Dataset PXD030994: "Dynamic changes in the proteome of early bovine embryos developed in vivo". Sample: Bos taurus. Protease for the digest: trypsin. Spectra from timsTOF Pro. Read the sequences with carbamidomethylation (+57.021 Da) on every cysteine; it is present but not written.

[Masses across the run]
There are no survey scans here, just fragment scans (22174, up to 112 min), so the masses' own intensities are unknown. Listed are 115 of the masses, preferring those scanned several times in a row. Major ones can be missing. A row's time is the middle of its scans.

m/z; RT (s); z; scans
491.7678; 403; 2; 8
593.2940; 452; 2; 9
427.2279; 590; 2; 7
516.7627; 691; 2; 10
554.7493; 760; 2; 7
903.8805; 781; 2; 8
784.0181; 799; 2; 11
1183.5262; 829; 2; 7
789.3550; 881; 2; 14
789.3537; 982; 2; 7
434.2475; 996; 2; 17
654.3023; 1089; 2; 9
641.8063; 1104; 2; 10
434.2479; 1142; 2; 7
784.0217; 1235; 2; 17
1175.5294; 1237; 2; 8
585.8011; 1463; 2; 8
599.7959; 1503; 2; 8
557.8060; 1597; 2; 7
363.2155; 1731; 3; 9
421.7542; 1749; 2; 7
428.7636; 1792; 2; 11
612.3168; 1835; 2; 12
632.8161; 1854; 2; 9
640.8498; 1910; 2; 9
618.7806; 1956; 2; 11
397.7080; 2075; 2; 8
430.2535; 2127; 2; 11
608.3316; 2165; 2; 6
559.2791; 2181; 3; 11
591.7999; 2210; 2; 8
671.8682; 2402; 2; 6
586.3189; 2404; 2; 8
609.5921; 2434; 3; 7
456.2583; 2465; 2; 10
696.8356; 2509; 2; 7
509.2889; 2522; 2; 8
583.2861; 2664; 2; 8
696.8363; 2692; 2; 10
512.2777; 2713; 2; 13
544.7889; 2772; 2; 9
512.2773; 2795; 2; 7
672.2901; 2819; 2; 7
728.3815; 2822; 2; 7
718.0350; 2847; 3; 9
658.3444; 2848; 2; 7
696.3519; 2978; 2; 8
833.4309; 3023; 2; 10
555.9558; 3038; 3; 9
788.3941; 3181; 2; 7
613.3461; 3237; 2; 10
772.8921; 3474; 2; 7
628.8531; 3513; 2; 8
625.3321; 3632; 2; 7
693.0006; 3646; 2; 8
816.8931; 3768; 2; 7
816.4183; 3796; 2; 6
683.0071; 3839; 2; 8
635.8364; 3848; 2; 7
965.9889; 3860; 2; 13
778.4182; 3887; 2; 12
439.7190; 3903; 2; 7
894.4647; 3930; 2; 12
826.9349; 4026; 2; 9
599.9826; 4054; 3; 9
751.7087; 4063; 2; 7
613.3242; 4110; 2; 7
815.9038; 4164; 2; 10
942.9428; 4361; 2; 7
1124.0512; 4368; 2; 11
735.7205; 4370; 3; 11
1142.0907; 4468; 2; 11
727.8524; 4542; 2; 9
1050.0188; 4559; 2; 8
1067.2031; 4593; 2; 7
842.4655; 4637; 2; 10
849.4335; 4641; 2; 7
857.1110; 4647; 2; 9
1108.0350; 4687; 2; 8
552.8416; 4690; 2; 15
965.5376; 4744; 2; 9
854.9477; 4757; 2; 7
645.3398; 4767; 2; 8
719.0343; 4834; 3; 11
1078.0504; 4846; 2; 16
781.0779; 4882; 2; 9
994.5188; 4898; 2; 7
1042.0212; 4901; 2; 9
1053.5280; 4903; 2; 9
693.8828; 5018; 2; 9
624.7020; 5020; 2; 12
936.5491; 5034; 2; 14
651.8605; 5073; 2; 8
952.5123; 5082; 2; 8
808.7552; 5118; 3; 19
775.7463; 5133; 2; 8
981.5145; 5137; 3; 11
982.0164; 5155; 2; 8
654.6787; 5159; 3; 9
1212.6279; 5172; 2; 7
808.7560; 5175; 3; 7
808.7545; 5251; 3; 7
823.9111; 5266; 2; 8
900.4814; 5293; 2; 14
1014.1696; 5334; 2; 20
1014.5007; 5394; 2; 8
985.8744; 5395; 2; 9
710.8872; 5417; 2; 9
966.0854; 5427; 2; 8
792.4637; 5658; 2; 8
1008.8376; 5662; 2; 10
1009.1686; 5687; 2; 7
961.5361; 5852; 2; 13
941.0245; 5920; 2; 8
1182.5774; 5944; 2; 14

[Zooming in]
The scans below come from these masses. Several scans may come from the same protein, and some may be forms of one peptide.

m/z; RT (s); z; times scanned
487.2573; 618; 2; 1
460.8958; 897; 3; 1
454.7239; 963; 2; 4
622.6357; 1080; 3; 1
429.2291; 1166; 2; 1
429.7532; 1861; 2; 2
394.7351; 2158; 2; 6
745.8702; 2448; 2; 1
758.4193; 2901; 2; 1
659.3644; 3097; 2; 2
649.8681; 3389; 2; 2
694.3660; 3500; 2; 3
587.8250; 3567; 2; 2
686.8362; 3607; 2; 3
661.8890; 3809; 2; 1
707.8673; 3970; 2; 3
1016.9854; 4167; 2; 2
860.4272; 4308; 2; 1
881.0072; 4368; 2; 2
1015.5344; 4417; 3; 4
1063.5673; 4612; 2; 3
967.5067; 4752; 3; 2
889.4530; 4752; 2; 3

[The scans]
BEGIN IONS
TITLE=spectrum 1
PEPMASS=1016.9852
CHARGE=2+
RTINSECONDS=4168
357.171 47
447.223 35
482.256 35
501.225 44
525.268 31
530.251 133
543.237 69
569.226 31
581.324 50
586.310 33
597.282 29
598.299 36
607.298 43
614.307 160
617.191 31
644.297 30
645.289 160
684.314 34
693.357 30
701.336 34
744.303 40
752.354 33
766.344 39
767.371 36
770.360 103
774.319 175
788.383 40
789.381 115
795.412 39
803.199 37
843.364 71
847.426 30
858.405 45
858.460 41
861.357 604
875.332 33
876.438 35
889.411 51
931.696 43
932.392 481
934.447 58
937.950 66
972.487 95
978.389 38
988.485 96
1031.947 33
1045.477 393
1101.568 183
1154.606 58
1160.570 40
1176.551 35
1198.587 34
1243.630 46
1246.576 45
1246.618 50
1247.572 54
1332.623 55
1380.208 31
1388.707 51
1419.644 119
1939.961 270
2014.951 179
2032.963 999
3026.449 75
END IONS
Call: SAVQDLSSSILASEDPEER [very high, 99%]
Protein: Presenilin-1 (PSEN1, Q9XT97)
Identified fragments: 501.225: b5, 530.251: y4, 597.282: b6-NH3, 614.307: b6, 645.289: y5, 684.314: b7-NH3, 701.336: b7, 770.360: b8-H2O, 774.319: y6, 788.383: b8, 843.364: y7-H2O, 861.357: y7, 932.392: y8, 937.950: y17²⁺, 988.485: b10, 1045.477: y9, 1101.568: b11, 1154.606: b12-H2O, 1332.623: y12, 1388.707: b14, 1419.644: y13, 2032.963: precursor

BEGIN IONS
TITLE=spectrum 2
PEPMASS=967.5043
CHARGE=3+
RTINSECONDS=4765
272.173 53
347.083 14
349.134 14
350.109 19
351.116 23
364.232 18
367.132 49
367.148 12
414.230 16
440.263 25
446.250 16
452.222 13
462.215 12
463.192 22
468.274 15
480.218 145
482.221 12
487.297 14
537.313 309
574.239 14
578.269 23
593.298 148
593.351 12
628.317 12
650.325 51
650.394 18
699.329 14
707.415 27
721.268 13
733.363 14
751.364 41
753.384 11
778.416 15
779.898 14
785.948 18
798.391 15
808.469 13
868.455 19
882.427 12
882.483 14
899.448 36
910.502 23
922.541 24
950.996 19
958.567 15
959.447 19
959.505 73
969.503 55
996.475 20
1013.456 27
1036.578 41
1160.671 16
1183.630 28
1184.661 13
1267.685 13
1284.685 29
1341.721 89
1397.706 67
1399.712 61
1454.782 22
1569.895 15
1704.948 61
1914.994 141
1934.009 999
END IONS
Call: unassigned
Seems to contain ions of: DNHLLGTFDLTGIPPAPR [z=2] - 272.173: y2, 440.263: y4, 480.218: b4, 537.313: y5, 650.325: b6, 650.394: y6, 707.415: y7, 808.469: y8, 1036.578: y10, 1341.721: y13, 1397.706: b13, 1704.948: y16

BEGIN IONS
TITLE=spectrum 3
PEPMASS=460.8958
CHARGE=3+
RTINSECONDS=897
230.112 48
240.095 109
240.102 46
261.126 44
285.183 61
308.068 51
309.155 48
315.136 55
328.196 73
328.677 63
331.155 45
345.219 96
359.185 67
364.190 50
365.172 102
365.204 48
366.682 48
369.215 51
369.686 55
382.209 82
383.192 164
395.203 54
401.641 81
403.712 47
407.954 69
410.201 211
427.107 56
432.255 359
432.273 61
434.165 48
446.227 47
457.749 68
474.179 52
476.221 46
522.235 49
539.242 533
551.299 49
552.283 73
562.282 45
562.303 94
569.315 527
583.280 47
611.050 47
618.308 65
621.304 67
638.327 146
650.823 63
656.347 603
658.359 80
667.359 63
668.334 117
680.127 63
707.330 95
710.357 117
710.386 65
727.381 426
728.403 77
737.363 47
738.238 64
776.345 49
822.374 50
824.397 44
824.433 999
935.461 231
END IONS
Call: QEGLEPASHSGIR [very high, 99%]
Protein: Hexosyltransferase (B3GNT3, A4IFK5)
Identified fragments: 230.112: a2, 240.095: b2-H2O, 328.196: y3-NH3, 328.677: y6²⁺, 345.219: y3, 364.190: y7²⁺, 395.203: int(HSGI), 403.712: y8-H2O²⁺, 410.201: b4-H2O, 432.255: y4, 539.242: b5-H2O, 551.299: y5-H2O, 552.283: y5-NH3, 562.303: y11²⁺, 569.315: y5, 618.308: y12-NH3²⁺, 638.327: y6-H2O, 656.347: y6, 707.330: b7-H2O, 710.357: y7-NH3, 727.381: y7, 824.433: y8, 935.461: y9-H2O

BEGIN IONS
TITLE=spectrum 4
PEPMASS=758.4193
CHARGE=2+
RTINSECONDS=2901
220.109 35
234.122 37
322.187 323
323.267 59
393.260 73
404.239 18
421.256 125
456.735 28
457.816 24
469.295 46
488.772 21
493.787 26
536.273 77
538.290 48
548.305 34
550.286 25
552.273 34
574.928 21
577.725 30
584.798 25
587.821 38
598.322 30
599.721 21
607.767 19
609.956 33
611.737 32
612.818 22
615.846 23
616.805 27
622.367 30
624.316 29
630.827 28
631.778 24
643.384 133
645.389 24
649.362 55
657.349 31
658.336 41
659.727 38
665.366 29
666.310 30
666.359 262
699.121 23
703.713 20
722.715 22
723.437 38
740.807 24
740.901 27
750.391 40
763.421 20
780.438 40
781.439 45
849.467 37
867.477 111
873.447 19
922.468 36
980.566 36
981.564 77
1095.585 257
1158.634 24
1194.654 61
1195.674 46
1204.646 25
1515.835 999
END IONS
Call: ALHVDLSHNLLQR [very high, 99%]
Protein: Tsukushi (TSKU, A0AAA9S4M0)
Identified fragments: 322.187: b3, 393.260: a4, 421.256: b4, 536.273: b5, 548.305: y9²⁺, 598.322: b11-H2O²⁺, 643.384: y5, 649.362: b6, 657.349: y11-H2O²⁺, 666.359: y11²⁺, 763.421: y6-NH3, 780.438: y6, 849.467: y7-H2O, 867.477: y7, 873.447: b8, 980.566: y8, 1095.585: y9, 1194.654: y10, 1195.674: b11-H2O, 1515.835: precursor

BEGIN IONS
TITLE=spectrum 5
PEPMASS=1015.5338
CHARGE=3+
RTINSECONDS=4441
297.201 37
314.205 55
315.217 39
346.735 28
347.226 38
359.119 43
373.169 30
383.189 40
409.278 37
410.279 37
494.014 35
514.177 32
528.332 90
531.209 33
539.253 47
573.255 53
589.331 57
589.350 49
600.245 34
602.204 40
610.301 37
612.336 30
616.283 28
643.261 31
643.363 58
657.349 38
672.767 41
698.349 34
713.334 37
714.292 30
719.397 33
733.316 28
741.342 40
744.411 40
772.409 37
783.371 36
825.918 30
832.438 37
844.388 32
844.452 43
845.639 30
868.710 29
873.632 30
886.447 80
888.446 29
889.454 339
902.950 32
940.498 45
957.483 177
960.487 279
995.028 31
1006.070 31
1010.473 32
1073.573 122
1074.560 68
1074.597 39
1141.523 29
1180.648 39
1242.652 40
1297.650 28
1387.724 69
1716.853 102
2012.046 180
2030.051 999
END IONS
Call: unassigned

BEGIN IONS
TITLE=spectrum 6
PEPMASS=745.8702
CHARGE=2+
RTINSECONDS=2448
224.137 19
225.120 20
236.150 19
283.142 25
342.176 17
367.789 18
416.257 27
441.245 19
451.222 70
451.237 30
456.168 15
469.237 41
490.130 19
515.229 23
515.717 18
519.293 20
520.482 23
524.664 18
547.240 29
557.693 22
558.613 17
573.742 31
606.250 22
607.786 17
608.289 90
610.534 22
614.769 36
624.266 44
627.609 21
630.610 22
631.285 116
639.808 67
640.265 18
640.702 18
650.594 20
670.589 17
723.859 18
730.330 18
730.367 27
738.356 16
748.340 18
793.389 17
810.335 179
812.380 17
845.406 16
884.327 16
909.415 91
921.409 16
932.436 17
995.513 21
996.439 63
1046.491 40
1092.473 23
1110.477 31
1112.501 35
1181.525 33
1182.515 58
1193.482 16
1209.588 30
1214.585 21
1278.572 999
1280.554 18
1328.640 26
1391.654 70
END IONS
Call: VLPANSVWM[Oxidation]ENSK [very high, 99%]
Protein: Acyl-coenzyme A thioesterase 9, mitochondrial (ACOT9, Q3SWX2)
Identified fragments: 469.237: int(PANSV), 547.240: y9-NH3²⁺, 606.250: y5-H2O, 624.266: y5, 631.285: y11-NH3²⁺, 810.335: y6, 845.406: y7-CH4SO, 909.415: y7, 932.436: y8-CH4SO, 996.439: y8, 1046.491: y9-CH4SO, 1092.473: y9-H2O, 1110.477: y9, 1181.525: y10, 1278.572: y11, 1391.654: y12

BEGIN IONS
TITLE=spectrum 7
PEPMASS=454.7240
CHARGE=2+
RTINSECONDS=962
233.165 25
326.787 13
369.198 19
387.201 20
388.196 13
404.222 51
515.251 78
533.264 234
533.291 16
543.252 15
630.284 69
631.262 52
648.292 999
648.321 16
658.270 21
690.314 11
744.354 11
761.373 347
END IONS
Call: FIDASNKN [moderate, 75%] / other [very low, 25%]
Protein: Ankyrin repeat and SAM domain-containing protein 1A (ANKS1A, A0A3Q1MSQ6), if the peptide is right
Identified fragments: 233.165: a2, 515.251: y5-H2O, 533.264: y5, 630.284: b6-H2O, 631.262: b6-NH3, 648.292: b6, 744.354: y7-NH3, 761.373: y7

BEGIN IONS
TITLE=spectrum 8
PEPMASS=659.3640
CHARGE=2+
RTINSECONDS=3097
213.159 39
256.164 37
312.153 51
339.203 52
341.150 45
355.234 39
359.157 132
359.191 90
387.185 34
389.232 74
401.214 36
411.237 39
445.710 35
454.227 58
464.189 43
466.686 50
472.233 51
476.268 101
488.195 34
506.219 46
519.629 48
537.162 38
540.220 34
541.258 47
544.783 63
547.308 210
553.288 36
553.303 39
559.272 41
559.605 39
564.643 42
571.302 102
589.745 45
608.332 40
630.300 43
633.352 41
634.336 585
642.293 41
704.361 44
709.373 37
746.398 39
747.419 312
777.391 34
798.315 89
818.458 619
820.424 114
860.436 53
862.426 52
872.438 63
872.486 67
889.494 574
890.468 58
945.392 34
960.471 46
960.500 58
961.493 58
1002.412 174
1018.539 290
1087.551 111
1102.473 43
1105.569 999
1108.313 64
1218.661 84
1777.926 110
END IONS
Call: VLSEAAISASLEK [very high, 99%]
Protein: long-chain-fatty-acid--CoA ligase (ACSL3, F1MEX9)
Identified fragments: 213.159: b2, 256.164: int(AAI), 359.157: int(SEAA), 359.191: int(ISAS), 389.232: y3, 401.214: y8-NH3²⁺, 476.268: y4, 544.783: y11-NH3²⁺, 547.308: y5, 553.288: y11²⁺, 553.303: b6-H2O, 571.302: b6, 634.336: y6, 747.419: y7, 818.458: y8, 889.494: y9, 1018.539: y10, 1087.551: y11-H2O, 1105.569: y11, 1218.661: y12

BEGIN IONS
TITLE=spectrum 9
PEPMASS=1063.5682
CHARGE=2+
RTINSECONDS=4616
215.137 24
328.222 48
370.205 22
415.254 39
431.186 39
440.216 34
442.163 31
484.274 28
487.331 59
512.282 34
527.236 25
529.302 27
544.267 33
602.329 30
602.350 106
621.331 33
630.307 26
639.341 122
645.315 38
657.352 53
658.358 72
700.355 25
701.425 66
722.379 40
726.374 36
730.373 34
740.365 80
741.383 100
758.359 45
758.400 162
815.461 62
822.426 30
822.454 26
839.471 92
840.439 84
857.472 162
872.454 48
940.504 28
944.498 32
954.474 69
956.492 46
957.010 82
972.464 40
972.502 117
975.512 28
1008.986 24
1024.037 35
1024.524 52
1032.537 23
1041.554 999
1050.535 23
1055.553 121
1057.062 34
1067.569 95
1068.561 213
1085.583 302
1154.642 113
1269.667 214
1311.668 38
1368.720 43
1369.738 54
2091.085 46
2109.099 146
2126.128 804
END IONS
Call: TILSNQTVDIPENVDINLK [very high, 99%]
Protein: Large ribosomal subunit protein uL6 (RPL9, Q3SYR7)
Identified fragments: 215.137: b2, 328.222: b3, 415.254: b4, 431.186: int(SNQT), 440.216: int(PENV), 487.331: y4, 512.282: y9-H2O²⁺, 529.302: b5, 602.350: y5, 639.341: b6-H2O, 657.352: b6, 701.425: y6, 741.383: b7-NH3, 758.400: b7, 815.461: y7, 839.471: b8-H2O, 840.439: b8-NH3, 857.472: b8, 944.498: y8, 954.474: b9-H2O, 956.492: y17²⁺, 972.502: b9, 1024.524: y9-NH3, 1041.554: y9, 1067.569: b10-H2O, 1068.561: b10-NH3, 1085.583: b10, 1154.642: y10, 1269.667: y11, 1311.668: b12, 1368.720: y12, 2126.128: precursor

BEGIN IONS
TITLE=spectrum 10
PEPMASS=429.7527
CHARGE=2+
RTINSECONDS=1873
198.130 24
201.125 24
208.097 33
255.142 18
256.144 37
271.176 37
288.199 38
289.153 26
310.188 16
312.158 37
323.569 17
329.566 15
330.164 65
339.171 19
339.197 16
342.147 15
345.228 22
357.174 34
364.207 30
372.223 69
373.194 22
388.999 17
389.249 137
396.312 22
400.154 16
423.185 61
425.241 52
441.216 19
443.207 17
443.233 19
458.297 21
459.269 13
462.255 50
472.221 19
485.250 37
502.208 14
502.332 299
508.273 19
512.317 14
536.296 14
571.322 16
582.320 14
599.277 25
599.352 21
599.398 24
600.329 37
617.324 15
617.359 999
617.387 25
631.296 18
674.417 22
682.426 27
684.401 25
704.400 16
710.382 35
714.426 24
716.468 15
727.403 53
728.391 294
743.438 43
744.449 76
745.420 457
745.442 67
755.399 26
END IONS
Call: LQDLTLR [very high, 99%]
Protein: Hypoxia up-regulated protein 1 (HYOU1, A0A3Q1MJM1)
Identified fragments: 271.176: y2-NH3, 288.199: y2, 330.164: int(DLT), 339.171: b3-H2O, 357.174: b3, 364.207: y6-H2O²⁺, 372.223: y3-NH3, 389.249: y3, 502.332: y4, 599.352: y5-H2O, 600.329: y5-NH3, 617.359: y5, 684.401: b6, 727.403: y6-H2O, 728.391: y6-NH3, 745.420: y6

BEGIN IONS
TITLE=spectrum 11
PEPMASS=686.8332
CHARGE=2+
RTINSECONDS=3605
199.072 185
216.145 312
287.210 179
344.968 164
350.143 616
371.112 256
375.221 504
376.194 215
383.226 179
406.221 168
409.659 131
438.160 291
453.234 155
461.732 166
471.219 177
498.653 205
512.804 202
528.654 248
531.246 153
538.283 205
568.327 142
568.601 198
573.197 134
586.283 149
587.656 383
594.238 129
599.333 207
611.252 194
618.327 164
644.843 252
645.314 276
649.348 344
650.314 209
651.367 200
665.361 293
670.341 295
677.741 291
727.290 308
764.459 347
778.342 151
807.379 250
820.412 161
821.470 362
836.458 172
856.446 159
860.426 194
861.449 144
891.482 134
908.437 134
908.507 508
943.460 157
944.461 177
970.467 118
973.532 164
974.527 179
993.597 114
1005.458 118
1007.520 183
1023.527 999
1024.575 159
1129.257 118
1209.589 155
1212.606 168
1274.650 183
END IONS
Call: YGEDSGLIYDLK [very high, 99%]
Protein: Histidine--tRNA ligase, mitochondrial (HARS2, A5D7V9)
Identified fragments: 375.221: y3, 538.283: y4, 651.367: y5, 764.459: y6, 821.470: y7, 891.482: y8-NH3, 908.507: y8, 1023.527: y9, 1209.589: y11

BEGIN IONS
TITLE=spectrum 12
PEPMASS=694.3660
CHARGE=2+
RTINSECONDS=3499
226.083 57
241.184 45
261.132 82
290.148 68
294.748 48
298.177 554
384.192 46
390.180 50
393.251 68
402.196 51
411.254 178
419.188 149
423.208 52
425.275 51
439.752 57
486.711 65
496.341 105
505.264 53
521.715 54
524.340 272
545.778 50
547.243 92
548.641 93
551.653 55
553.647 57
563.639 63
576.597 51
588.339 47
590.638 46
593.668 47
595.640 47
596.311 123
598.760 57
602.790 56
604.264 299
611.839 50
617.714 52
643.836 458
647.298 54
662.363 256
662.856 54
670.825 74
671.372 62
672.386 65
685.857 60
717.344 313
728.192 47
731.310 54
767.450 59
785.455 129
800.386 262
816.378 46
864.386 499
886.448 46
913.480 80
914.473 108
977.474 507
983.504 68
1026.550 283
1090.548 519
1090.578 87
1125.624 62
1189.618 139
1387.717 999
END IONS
Call: TPVLLM[Oxidation]LGQEDR [very high, 99%]
Protein: Acylamino-acid-releasing enzyme (APEH, P80227)
Identified fragments: 290.148: y2, 298.177: b3, 393.251: b4-H2O, 411.254: b4, 419.188: y3, 524.340: b5, 545.778: y9²⁺, 547.243: y4, 604.264: y5, 611.839: y11-CH4SO²⁺, 643.836: y11²⁺, 662.363: precursor-CH4SO²⁺, 671.372: b6, 685.857: precursor-NH3²⁺, 717.344: y6, 800.386: y7-CH4SO, 864.386: y7, 977.474: y8, 1026.550: y9-CH4SO, 1090.548: y9, 1125.624: y10-CH4SO, 1189.618: y10, 1387.717: precursor

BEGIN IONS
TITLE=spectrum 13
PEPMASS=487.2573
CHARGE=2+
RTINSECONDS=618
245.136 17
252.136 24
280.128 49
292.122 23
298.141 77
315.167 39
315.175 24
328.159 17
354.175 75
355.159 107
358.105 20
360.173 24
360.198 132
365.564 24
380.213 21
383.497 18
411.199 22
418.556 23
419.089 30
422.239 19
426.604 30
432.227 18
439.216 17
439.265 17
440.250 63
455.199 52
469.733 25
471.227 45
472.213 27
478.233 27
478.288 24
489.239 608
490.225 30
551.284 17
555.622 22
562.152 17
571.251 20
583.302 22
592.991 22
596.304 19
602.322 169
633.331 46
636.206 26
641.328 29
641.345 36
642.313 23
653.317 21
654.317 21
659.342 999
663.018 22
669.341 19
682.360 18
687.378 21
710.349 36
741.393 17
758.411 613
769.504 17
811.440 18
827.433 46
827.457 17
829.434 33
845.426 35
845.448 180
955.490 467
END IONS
Call: QSVGIEGGAR [very high, 99%]
Protein: Long-chain-fatty-acid--CoA ligase (ACSL5, A0AAA9U1A1)
Identified fragments: 298.141: b3-NH3, 315.167: b3, 354.175: b4-H2O, 355.159: b4-NH3, 360.198: y4, 471.227: y5-H2O, 472.213: y5-NH3, 489.239: y5, 596.304: b6-H2O, 602.322: y6, 641.328: y7-H2O, 642.313: y7-NH3, 653.317: b7-H2O, 659.342: y7, 710.349: b8-H2O, 741.393: y8-NH3, 758.411: y8, 827.433: y9-H2O, 845.448: y9

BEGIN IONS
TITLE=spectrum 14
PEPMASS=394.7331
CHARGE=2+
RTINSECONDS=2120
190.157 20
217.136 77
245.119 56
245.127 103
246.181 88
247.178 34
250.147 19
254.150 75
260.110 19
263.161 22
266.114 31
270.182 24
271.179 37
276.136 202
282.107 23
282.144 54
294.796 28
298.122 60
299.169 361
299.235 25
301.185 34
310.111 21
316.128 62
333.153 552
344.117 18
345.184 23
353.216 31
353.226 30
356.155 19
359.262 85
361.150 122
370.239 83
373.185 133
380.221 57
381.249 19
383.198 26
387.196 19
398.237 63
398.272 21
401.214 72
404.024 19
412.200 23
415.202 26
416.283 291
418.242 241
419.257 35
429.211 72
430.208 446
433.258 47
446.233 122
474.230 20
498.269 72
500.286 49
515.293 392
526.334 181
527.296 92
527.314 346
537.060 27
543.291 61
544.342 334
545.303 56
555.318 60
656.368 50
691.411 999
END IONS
Call: PFQAVVK [low, 50%] / MLQGLVK [very low, 5%] / other [low, 45%]
Identified fragments for the first candidate: 217.136: a2, 245.127: b2, 246.181: y2, 270.182: int(AVV), 299.169: int(QAV), 356.155: b3-NH3, 373.185: b3, 398.237: int(QAVV), 398.272: y4-H2O, 416.283: y4, 515.293: a5, 527.314: y5-NH3, 543.291: b5, 544.342: y5, 691.411: y6

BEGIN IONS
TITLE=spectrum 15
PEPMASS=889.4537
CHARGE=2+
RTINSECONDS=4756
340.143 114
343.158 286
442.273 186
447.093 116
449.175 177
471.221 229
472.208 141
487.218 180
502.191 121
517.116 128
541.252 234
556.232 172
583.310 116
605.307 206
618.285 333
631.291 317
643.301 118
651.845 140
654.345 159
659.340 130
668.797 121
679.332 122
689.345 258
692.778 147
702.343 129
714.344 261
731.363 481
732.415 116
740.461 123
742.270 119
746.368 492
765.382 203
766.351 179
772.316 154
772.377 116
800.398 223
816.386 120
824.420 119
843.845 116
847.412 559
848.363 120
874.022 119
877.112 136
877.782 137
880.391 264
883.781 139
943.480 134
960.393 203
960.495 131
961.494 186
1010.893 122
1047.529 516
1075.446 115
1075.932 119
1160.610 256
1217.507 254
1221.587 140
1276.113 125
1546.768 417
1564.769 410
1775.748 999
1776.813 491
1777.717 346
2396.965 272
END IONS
Call: NVQEFLSLTGIENADK [very high, 98%]
Protein: Transcription termination factor 1 (TTF1, F6QJN7)
Identified fragments: 471.221: b4, 618.285: b5, 654.345: y12²⁺, 689.345: y6, 714.344: b6-NH3, 731.363: b6, 746.368: y7, 800.398: b7-H2O, 847.412: y8, 943.480: y9-NH3, 960.495: y9, 1047.529: y10, 1160.610: y11, 1546.768: y14-H2O, 1564.769: y14

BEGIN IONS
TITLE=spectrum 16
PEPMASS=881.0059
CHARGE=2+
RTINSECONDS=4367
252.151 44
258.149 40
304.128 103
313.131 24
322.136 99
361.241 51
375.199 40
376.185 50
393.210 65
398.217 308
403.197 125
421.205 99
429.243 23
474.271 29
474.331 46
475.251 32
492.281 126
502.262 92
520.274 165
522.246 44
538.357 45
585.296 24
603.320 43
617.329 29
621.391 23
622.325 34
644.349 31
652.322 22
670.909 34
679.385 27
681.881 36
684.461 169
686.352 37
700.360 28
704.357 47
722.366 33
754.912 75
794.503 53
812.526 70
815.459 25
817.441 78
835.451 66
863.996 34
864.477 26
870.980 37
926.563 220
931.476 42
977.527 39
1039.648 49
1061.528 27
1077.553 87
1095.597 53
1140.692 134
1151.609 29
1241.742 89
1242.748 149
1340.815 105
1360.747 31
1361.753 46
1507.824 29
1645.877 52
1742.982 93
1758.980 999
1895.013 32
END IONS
Call: YGTVVTTLNQPLLITK [very high, 99%]
Protein: PIWIL3 (PIWIL3, E1B838)
Identified fragments: 304.128: b3-H2O, 322.136: b3, 361.241: y3, 393.210: a4, 403.197: b4-H2O, 421.205: b4, 474.331: y4, 492.281: a5, 502.262: b5-H2O, 520.274: b5, 538.357: int(PLLIT), 670.909: y12²⁺, 684.461: y6, 704.357: b7-H2O, 722.366: b7, 794.503: y7-H2O, 812.526: y7, 817.441: b8-H2O, 835.451: b8, 926.563: y8, 931.476: b9-H2O, 1039.648: y9, 1077.553: b10, 1140.692: y10, 1241.742: y11, 1340.815: y12

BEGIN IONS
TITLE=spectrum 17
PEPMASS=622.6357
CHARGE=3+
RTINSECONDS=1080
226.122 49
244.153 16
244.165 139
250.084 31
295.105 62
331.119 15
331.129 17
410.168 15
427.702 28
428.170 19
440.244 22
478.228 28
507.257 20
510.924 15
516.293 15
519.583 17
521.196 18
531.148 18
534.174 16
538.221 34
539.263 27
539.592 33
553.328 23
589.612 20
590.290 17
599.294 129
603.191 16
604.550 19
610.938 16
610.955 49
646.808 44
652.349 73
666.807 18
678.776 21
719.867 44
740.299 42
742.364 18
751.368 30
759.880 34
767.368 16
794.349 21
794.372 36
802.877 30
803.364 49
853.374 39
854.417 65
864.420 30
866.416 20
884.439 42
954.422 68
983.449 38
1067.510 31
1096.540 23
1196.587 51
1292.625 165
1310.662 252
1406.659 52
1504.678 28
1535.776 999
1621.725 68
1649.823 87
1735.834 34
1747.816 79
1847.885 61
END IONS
Call: ESNPQLTIESDHRDPK [very high, 99%]
Protein: NACHT domain-containing protein (A0A3Q1MRD1)
Identified fragments: 244.165: y2, 331.129: b3, 410.168: b4-H2O, 427.702: y7²⁺, 428.170: b4, 538.221: b5-H2O, 590.290: y10-H2O²⁺, 599.294: y10²⁺, 652.349: y5, 719.867: y12²⁺, 759.880: y13-NH3²⁺, 767.368: y6, 802.877: b14-H2O²⁺, 803.364: b14-NH3²⁺, 854.417: y7, 866.416: b8-NH3, 983.449: y8, 1096.540: y9, 1310.662: y11, 1535.776: y13, 1649.823: y14

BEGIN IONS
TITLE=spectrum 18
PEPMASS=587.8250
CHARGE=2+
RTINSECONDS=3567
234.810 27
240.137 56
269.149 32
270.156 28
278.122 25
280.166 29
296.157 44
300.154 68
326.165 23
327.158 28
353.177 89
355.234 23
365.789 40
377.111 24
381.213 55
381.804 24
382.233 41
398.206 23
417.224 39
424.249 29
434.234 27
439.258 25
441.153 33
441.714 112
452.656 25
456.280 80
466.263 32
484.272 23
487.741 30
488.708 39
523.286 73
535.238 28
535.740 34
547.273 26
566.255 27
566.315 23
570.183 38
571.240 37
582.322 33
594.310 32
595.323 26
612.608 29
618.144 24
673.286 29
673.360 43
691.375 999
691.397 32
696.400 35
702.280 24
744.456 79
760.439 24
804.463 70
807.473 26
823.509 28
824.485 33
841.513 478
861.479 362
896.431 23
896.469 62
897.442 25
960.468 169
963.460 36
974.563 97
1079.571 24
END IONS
Call: EALGLPAAASFK [very high, 99%]
Protein: Bifunctional purine biosynthesis protein ATIC (ATIC, Q0VCK0)
Identified fragments: 296.157: b3-H2O, 353.177: b4-H2O, 355.234: int(ALGL), 381.213: y3, 434.234: y4-H2O, 456.280: a5, 466.263: b5-H2O, 484.272: b5, 523.286: y5, 673.360: y7-H2O, 691.375: y7, 804.463: y8, 861.479: y9, 974.563: y10

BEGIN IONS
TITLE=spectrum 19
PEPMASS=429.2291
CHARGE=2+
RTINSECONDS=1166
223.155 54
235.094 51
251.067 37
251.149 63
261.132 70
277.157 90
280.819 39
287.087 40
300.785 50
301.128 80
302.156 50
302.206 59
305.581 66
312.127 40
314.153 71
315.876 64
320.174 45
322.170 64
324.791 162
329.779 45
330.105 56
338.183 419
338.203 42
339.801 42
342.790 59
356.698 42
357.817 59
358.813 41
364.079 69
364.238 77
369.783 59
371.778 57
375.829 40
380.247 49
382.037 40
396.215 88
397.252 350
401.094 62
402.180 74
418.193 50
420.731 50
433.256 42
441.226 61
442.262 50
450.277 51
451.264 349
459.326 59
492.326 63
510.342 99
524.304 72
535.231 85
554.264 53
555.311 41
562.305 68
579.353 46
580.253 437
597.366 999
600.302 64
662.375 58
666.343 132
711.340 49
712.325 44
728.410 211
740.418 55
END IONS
Call: EMSLHLK [high, 95%]
Protein: NACHT domain-containing protein (A0A3Q1MRD1)
Identified fragments: 330.105: b3-H2O, 397.252: y3, 451.264: int(SLHL), 492.326: y4-H2O, 510.342: y4, 579.353: y5-H2O, 580.253: b5-H2O, 597.366: y5, 711.340: b6, 728.410: y6

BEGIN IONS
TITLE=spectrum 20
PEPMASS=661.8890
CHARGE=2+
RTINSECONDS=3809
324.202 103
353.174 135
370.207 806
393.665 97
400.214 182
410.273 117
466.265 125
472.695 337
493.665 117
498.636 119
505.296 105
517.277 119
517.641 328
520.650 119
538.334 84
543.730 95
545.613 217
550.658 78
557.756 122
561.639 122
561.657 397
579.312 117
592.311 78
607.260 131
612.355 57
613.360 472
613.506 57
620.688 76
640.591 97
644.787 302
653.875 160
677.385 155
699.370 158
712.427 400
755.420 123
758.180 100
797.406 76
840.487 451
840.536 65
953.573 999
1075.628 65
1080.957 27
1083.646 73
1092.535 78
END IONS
Call: LQQIQVPVLER [high, 90%]
Protein: Granzyme M (OVCH1, F1N5F0)
Identified fragments: 353.174: b3-NH3, 370.207: b3, 400.214: y3-NH3, 466.265: b4-NH3, 613.360: y5, 712.427: y6, 840.487: y7, 953.573: y8

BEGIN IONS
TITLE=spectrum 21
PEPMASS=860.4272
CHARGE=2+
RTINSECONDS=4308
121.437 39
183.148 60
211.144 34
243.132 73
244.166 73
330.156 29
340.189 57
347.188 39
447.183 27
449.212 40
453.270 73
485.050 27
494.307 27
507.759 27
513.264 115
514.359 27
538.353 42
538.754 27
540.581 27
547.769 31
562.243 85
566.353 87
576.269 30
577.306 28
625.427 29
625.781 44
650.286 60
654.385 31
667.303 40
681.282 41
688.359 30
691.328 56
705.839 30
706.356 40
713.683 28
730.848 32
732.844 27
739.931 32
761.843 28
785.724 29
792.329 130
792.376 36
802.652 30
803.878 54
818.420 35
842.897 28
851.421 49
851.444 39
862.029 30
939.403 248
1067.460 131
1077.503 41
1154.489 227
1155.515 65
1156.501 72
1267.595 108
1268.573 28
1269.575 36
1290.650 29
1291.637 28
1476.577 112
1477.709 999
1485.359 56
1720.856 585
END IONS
Call: LEPLLSQFTEEEER [very high, 99%]
Protein: Proline dehydrogenase 1, mitochondrial (PRODH, Q148G5)
Identified fragments: 183.148: int(PL-CO), 211.144: int(PL), 243.132: b2, 340.189: b3, 453.270: b4, 562.243: y4, 566.353: b5, 625.781: y10-NH3²⁺, 730.848: y12-NH3²⁺, 792.329: y6, 803.878: y13²⁺, 851.421: precursor-H2O²⁺, 939.403: y7, 1067.460: y8, 1154.489: y9, 1477.709: y12

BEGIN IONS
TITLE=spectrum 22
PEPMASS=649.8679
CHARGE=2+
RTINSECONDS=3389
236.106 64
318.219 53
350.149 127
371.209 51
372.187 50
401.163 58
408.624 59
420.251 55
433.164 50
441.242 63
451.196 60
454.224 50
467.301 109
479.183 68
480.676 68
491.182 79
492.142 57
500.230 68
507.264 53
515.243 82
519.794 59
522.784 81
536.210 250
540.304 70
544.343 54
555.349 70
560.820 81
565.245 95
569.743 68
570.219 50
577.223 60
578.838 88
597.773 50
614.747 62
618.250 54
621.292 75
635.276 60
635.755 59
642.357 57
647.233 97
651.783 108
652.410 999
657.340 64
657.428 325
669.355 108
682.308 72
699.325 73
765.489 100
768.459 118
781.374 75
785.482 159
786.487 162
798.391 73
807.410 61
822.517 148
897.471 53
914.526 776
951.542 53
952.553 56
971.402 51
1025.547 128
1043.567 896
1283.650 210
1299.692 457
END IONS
Call: AAIEEQLQAVVK [very high, 99%]
Protein: Golgin B1 (GOLGB1, A0AAA9SMB5)
Identified fragments: 441.242: int(QLQA), 500.230: int(IEEQ), 544.343: y5, 578.838: y10²⁺, 657.428: y6, 768.459: y7-NH3, 785.482: y7, 786.487: y7 13C, 914.526: y8, 1025.547: y9-H2O, 1043.567: y9

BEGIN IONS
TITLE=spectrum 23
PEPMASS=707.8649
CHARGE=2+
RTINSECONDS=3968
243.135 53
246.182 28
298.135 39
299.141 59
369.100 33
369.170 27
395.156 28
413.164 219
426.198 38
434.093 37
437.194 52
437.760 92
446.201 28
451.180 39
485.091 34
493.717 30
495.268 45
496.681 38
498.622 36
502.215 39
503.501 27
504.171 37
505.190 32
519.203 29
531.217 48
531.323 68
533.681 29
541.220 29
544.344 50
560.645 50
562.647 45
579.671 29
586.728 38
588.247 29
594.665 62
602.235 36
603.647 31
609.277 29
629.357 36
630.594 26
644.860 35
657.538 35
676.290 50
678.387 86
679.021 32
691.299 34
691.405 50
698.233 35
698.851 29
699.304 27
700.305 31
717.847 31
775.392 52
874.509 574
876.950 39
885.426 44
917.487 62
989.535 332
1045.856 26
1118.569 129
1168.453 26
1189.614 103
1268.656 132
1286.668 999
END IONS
Call: GAPAEDPVFTALAR [very high, 99%]
Protein: UPF0449 protein C19orf25 homolog (Q1LZF3)
Identified fragments: 298.135: int(PAE), 413.164: int(PAED), 426.198: b5, 437.760: y8²⁺, 495.268: y9²⁺, 531.323: y5, 541.220: b6, 678.387: y6, 698.851: precursor-H2O²⁺, 874.509: y8, 989.535: y9, 1118.569: y10, 1189.614: y11, 1268.656: y12-H2O, 1286.668: y12

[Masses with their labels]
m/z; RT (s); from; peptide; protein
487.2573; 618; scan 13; QSVGIEGGAR; ACSL5
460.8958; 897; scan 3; QEGLEPASHSGIR; B3GNT3
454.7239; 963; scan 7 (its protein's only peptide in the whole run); FIDASNKN (uncertain); ANKS1A, if the peptide is right (rests on one peptide)
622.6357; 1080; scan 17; ESNPQLTIESDHRDPK; NACHT domain-containing protein (A0A3Q1MRD1)
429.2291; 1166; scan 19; EMSLHLK; NACHT domain-containing protein (A0A3Q1MRD1)
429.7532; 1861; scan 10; LQDLTLR; HYOU1
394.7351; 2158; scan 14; PFQAVVK (uncertain); -
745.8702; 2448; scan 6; VLPANSVWM[Oxidation]ENSK; ACOT9
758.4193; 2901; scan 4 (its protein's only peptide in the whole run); ALHVDLSHNLLQR; TSKU (rests on one peptide)
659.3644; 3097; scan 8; VLSEAAISASLEK; ACSL3
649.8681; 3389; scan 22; AAIEEQLQAVVK; GOLGB1
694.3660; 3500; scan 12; TPVLLM[Oxidation]LGQEDR; APEH
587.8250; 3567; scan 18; EALGLPAAASFK; ATIC
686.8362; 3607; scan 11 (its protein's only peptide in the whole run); YGEDSGLIYDLK; HARS2 (rests on one peptide)
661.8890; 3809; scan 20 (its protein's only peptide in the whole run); LQQIQVPVLER; OVCH1 (rests on one peptide)
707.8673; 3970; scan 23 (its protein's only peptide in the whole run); GAPAEDPVFTALAR; UPF0449 protein C19orf25 homolog (Q1LZF3) (rests on one peptide)
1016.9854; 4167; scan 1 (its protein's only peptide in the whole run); SAVQDLSSSILASEDPEER; PSEN1 (rests on one peptide)
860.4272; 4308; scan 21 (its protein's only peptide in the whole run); LEPLLSQFTEEEER; PRODH (rests on one peptide)
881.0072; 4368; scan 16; YGTVVTTLNQPLLITK; PIWIL3
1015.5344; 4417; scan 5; no label; -
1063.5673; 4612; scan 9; TILSNQTVDIPENVDINLK; RPL9
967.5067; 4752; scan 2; no label; -
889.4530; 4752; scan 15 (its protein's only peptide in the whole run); NVQEFLSLTGIENADK; TTF1 (rests on one peptide)

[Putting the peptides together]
- Scans 17 and 19: 2 peptides of NACHT domain-containing protein (A0A3Q1MRD1). These scans cover residues 383-389 and 709-724 of its 735 residues.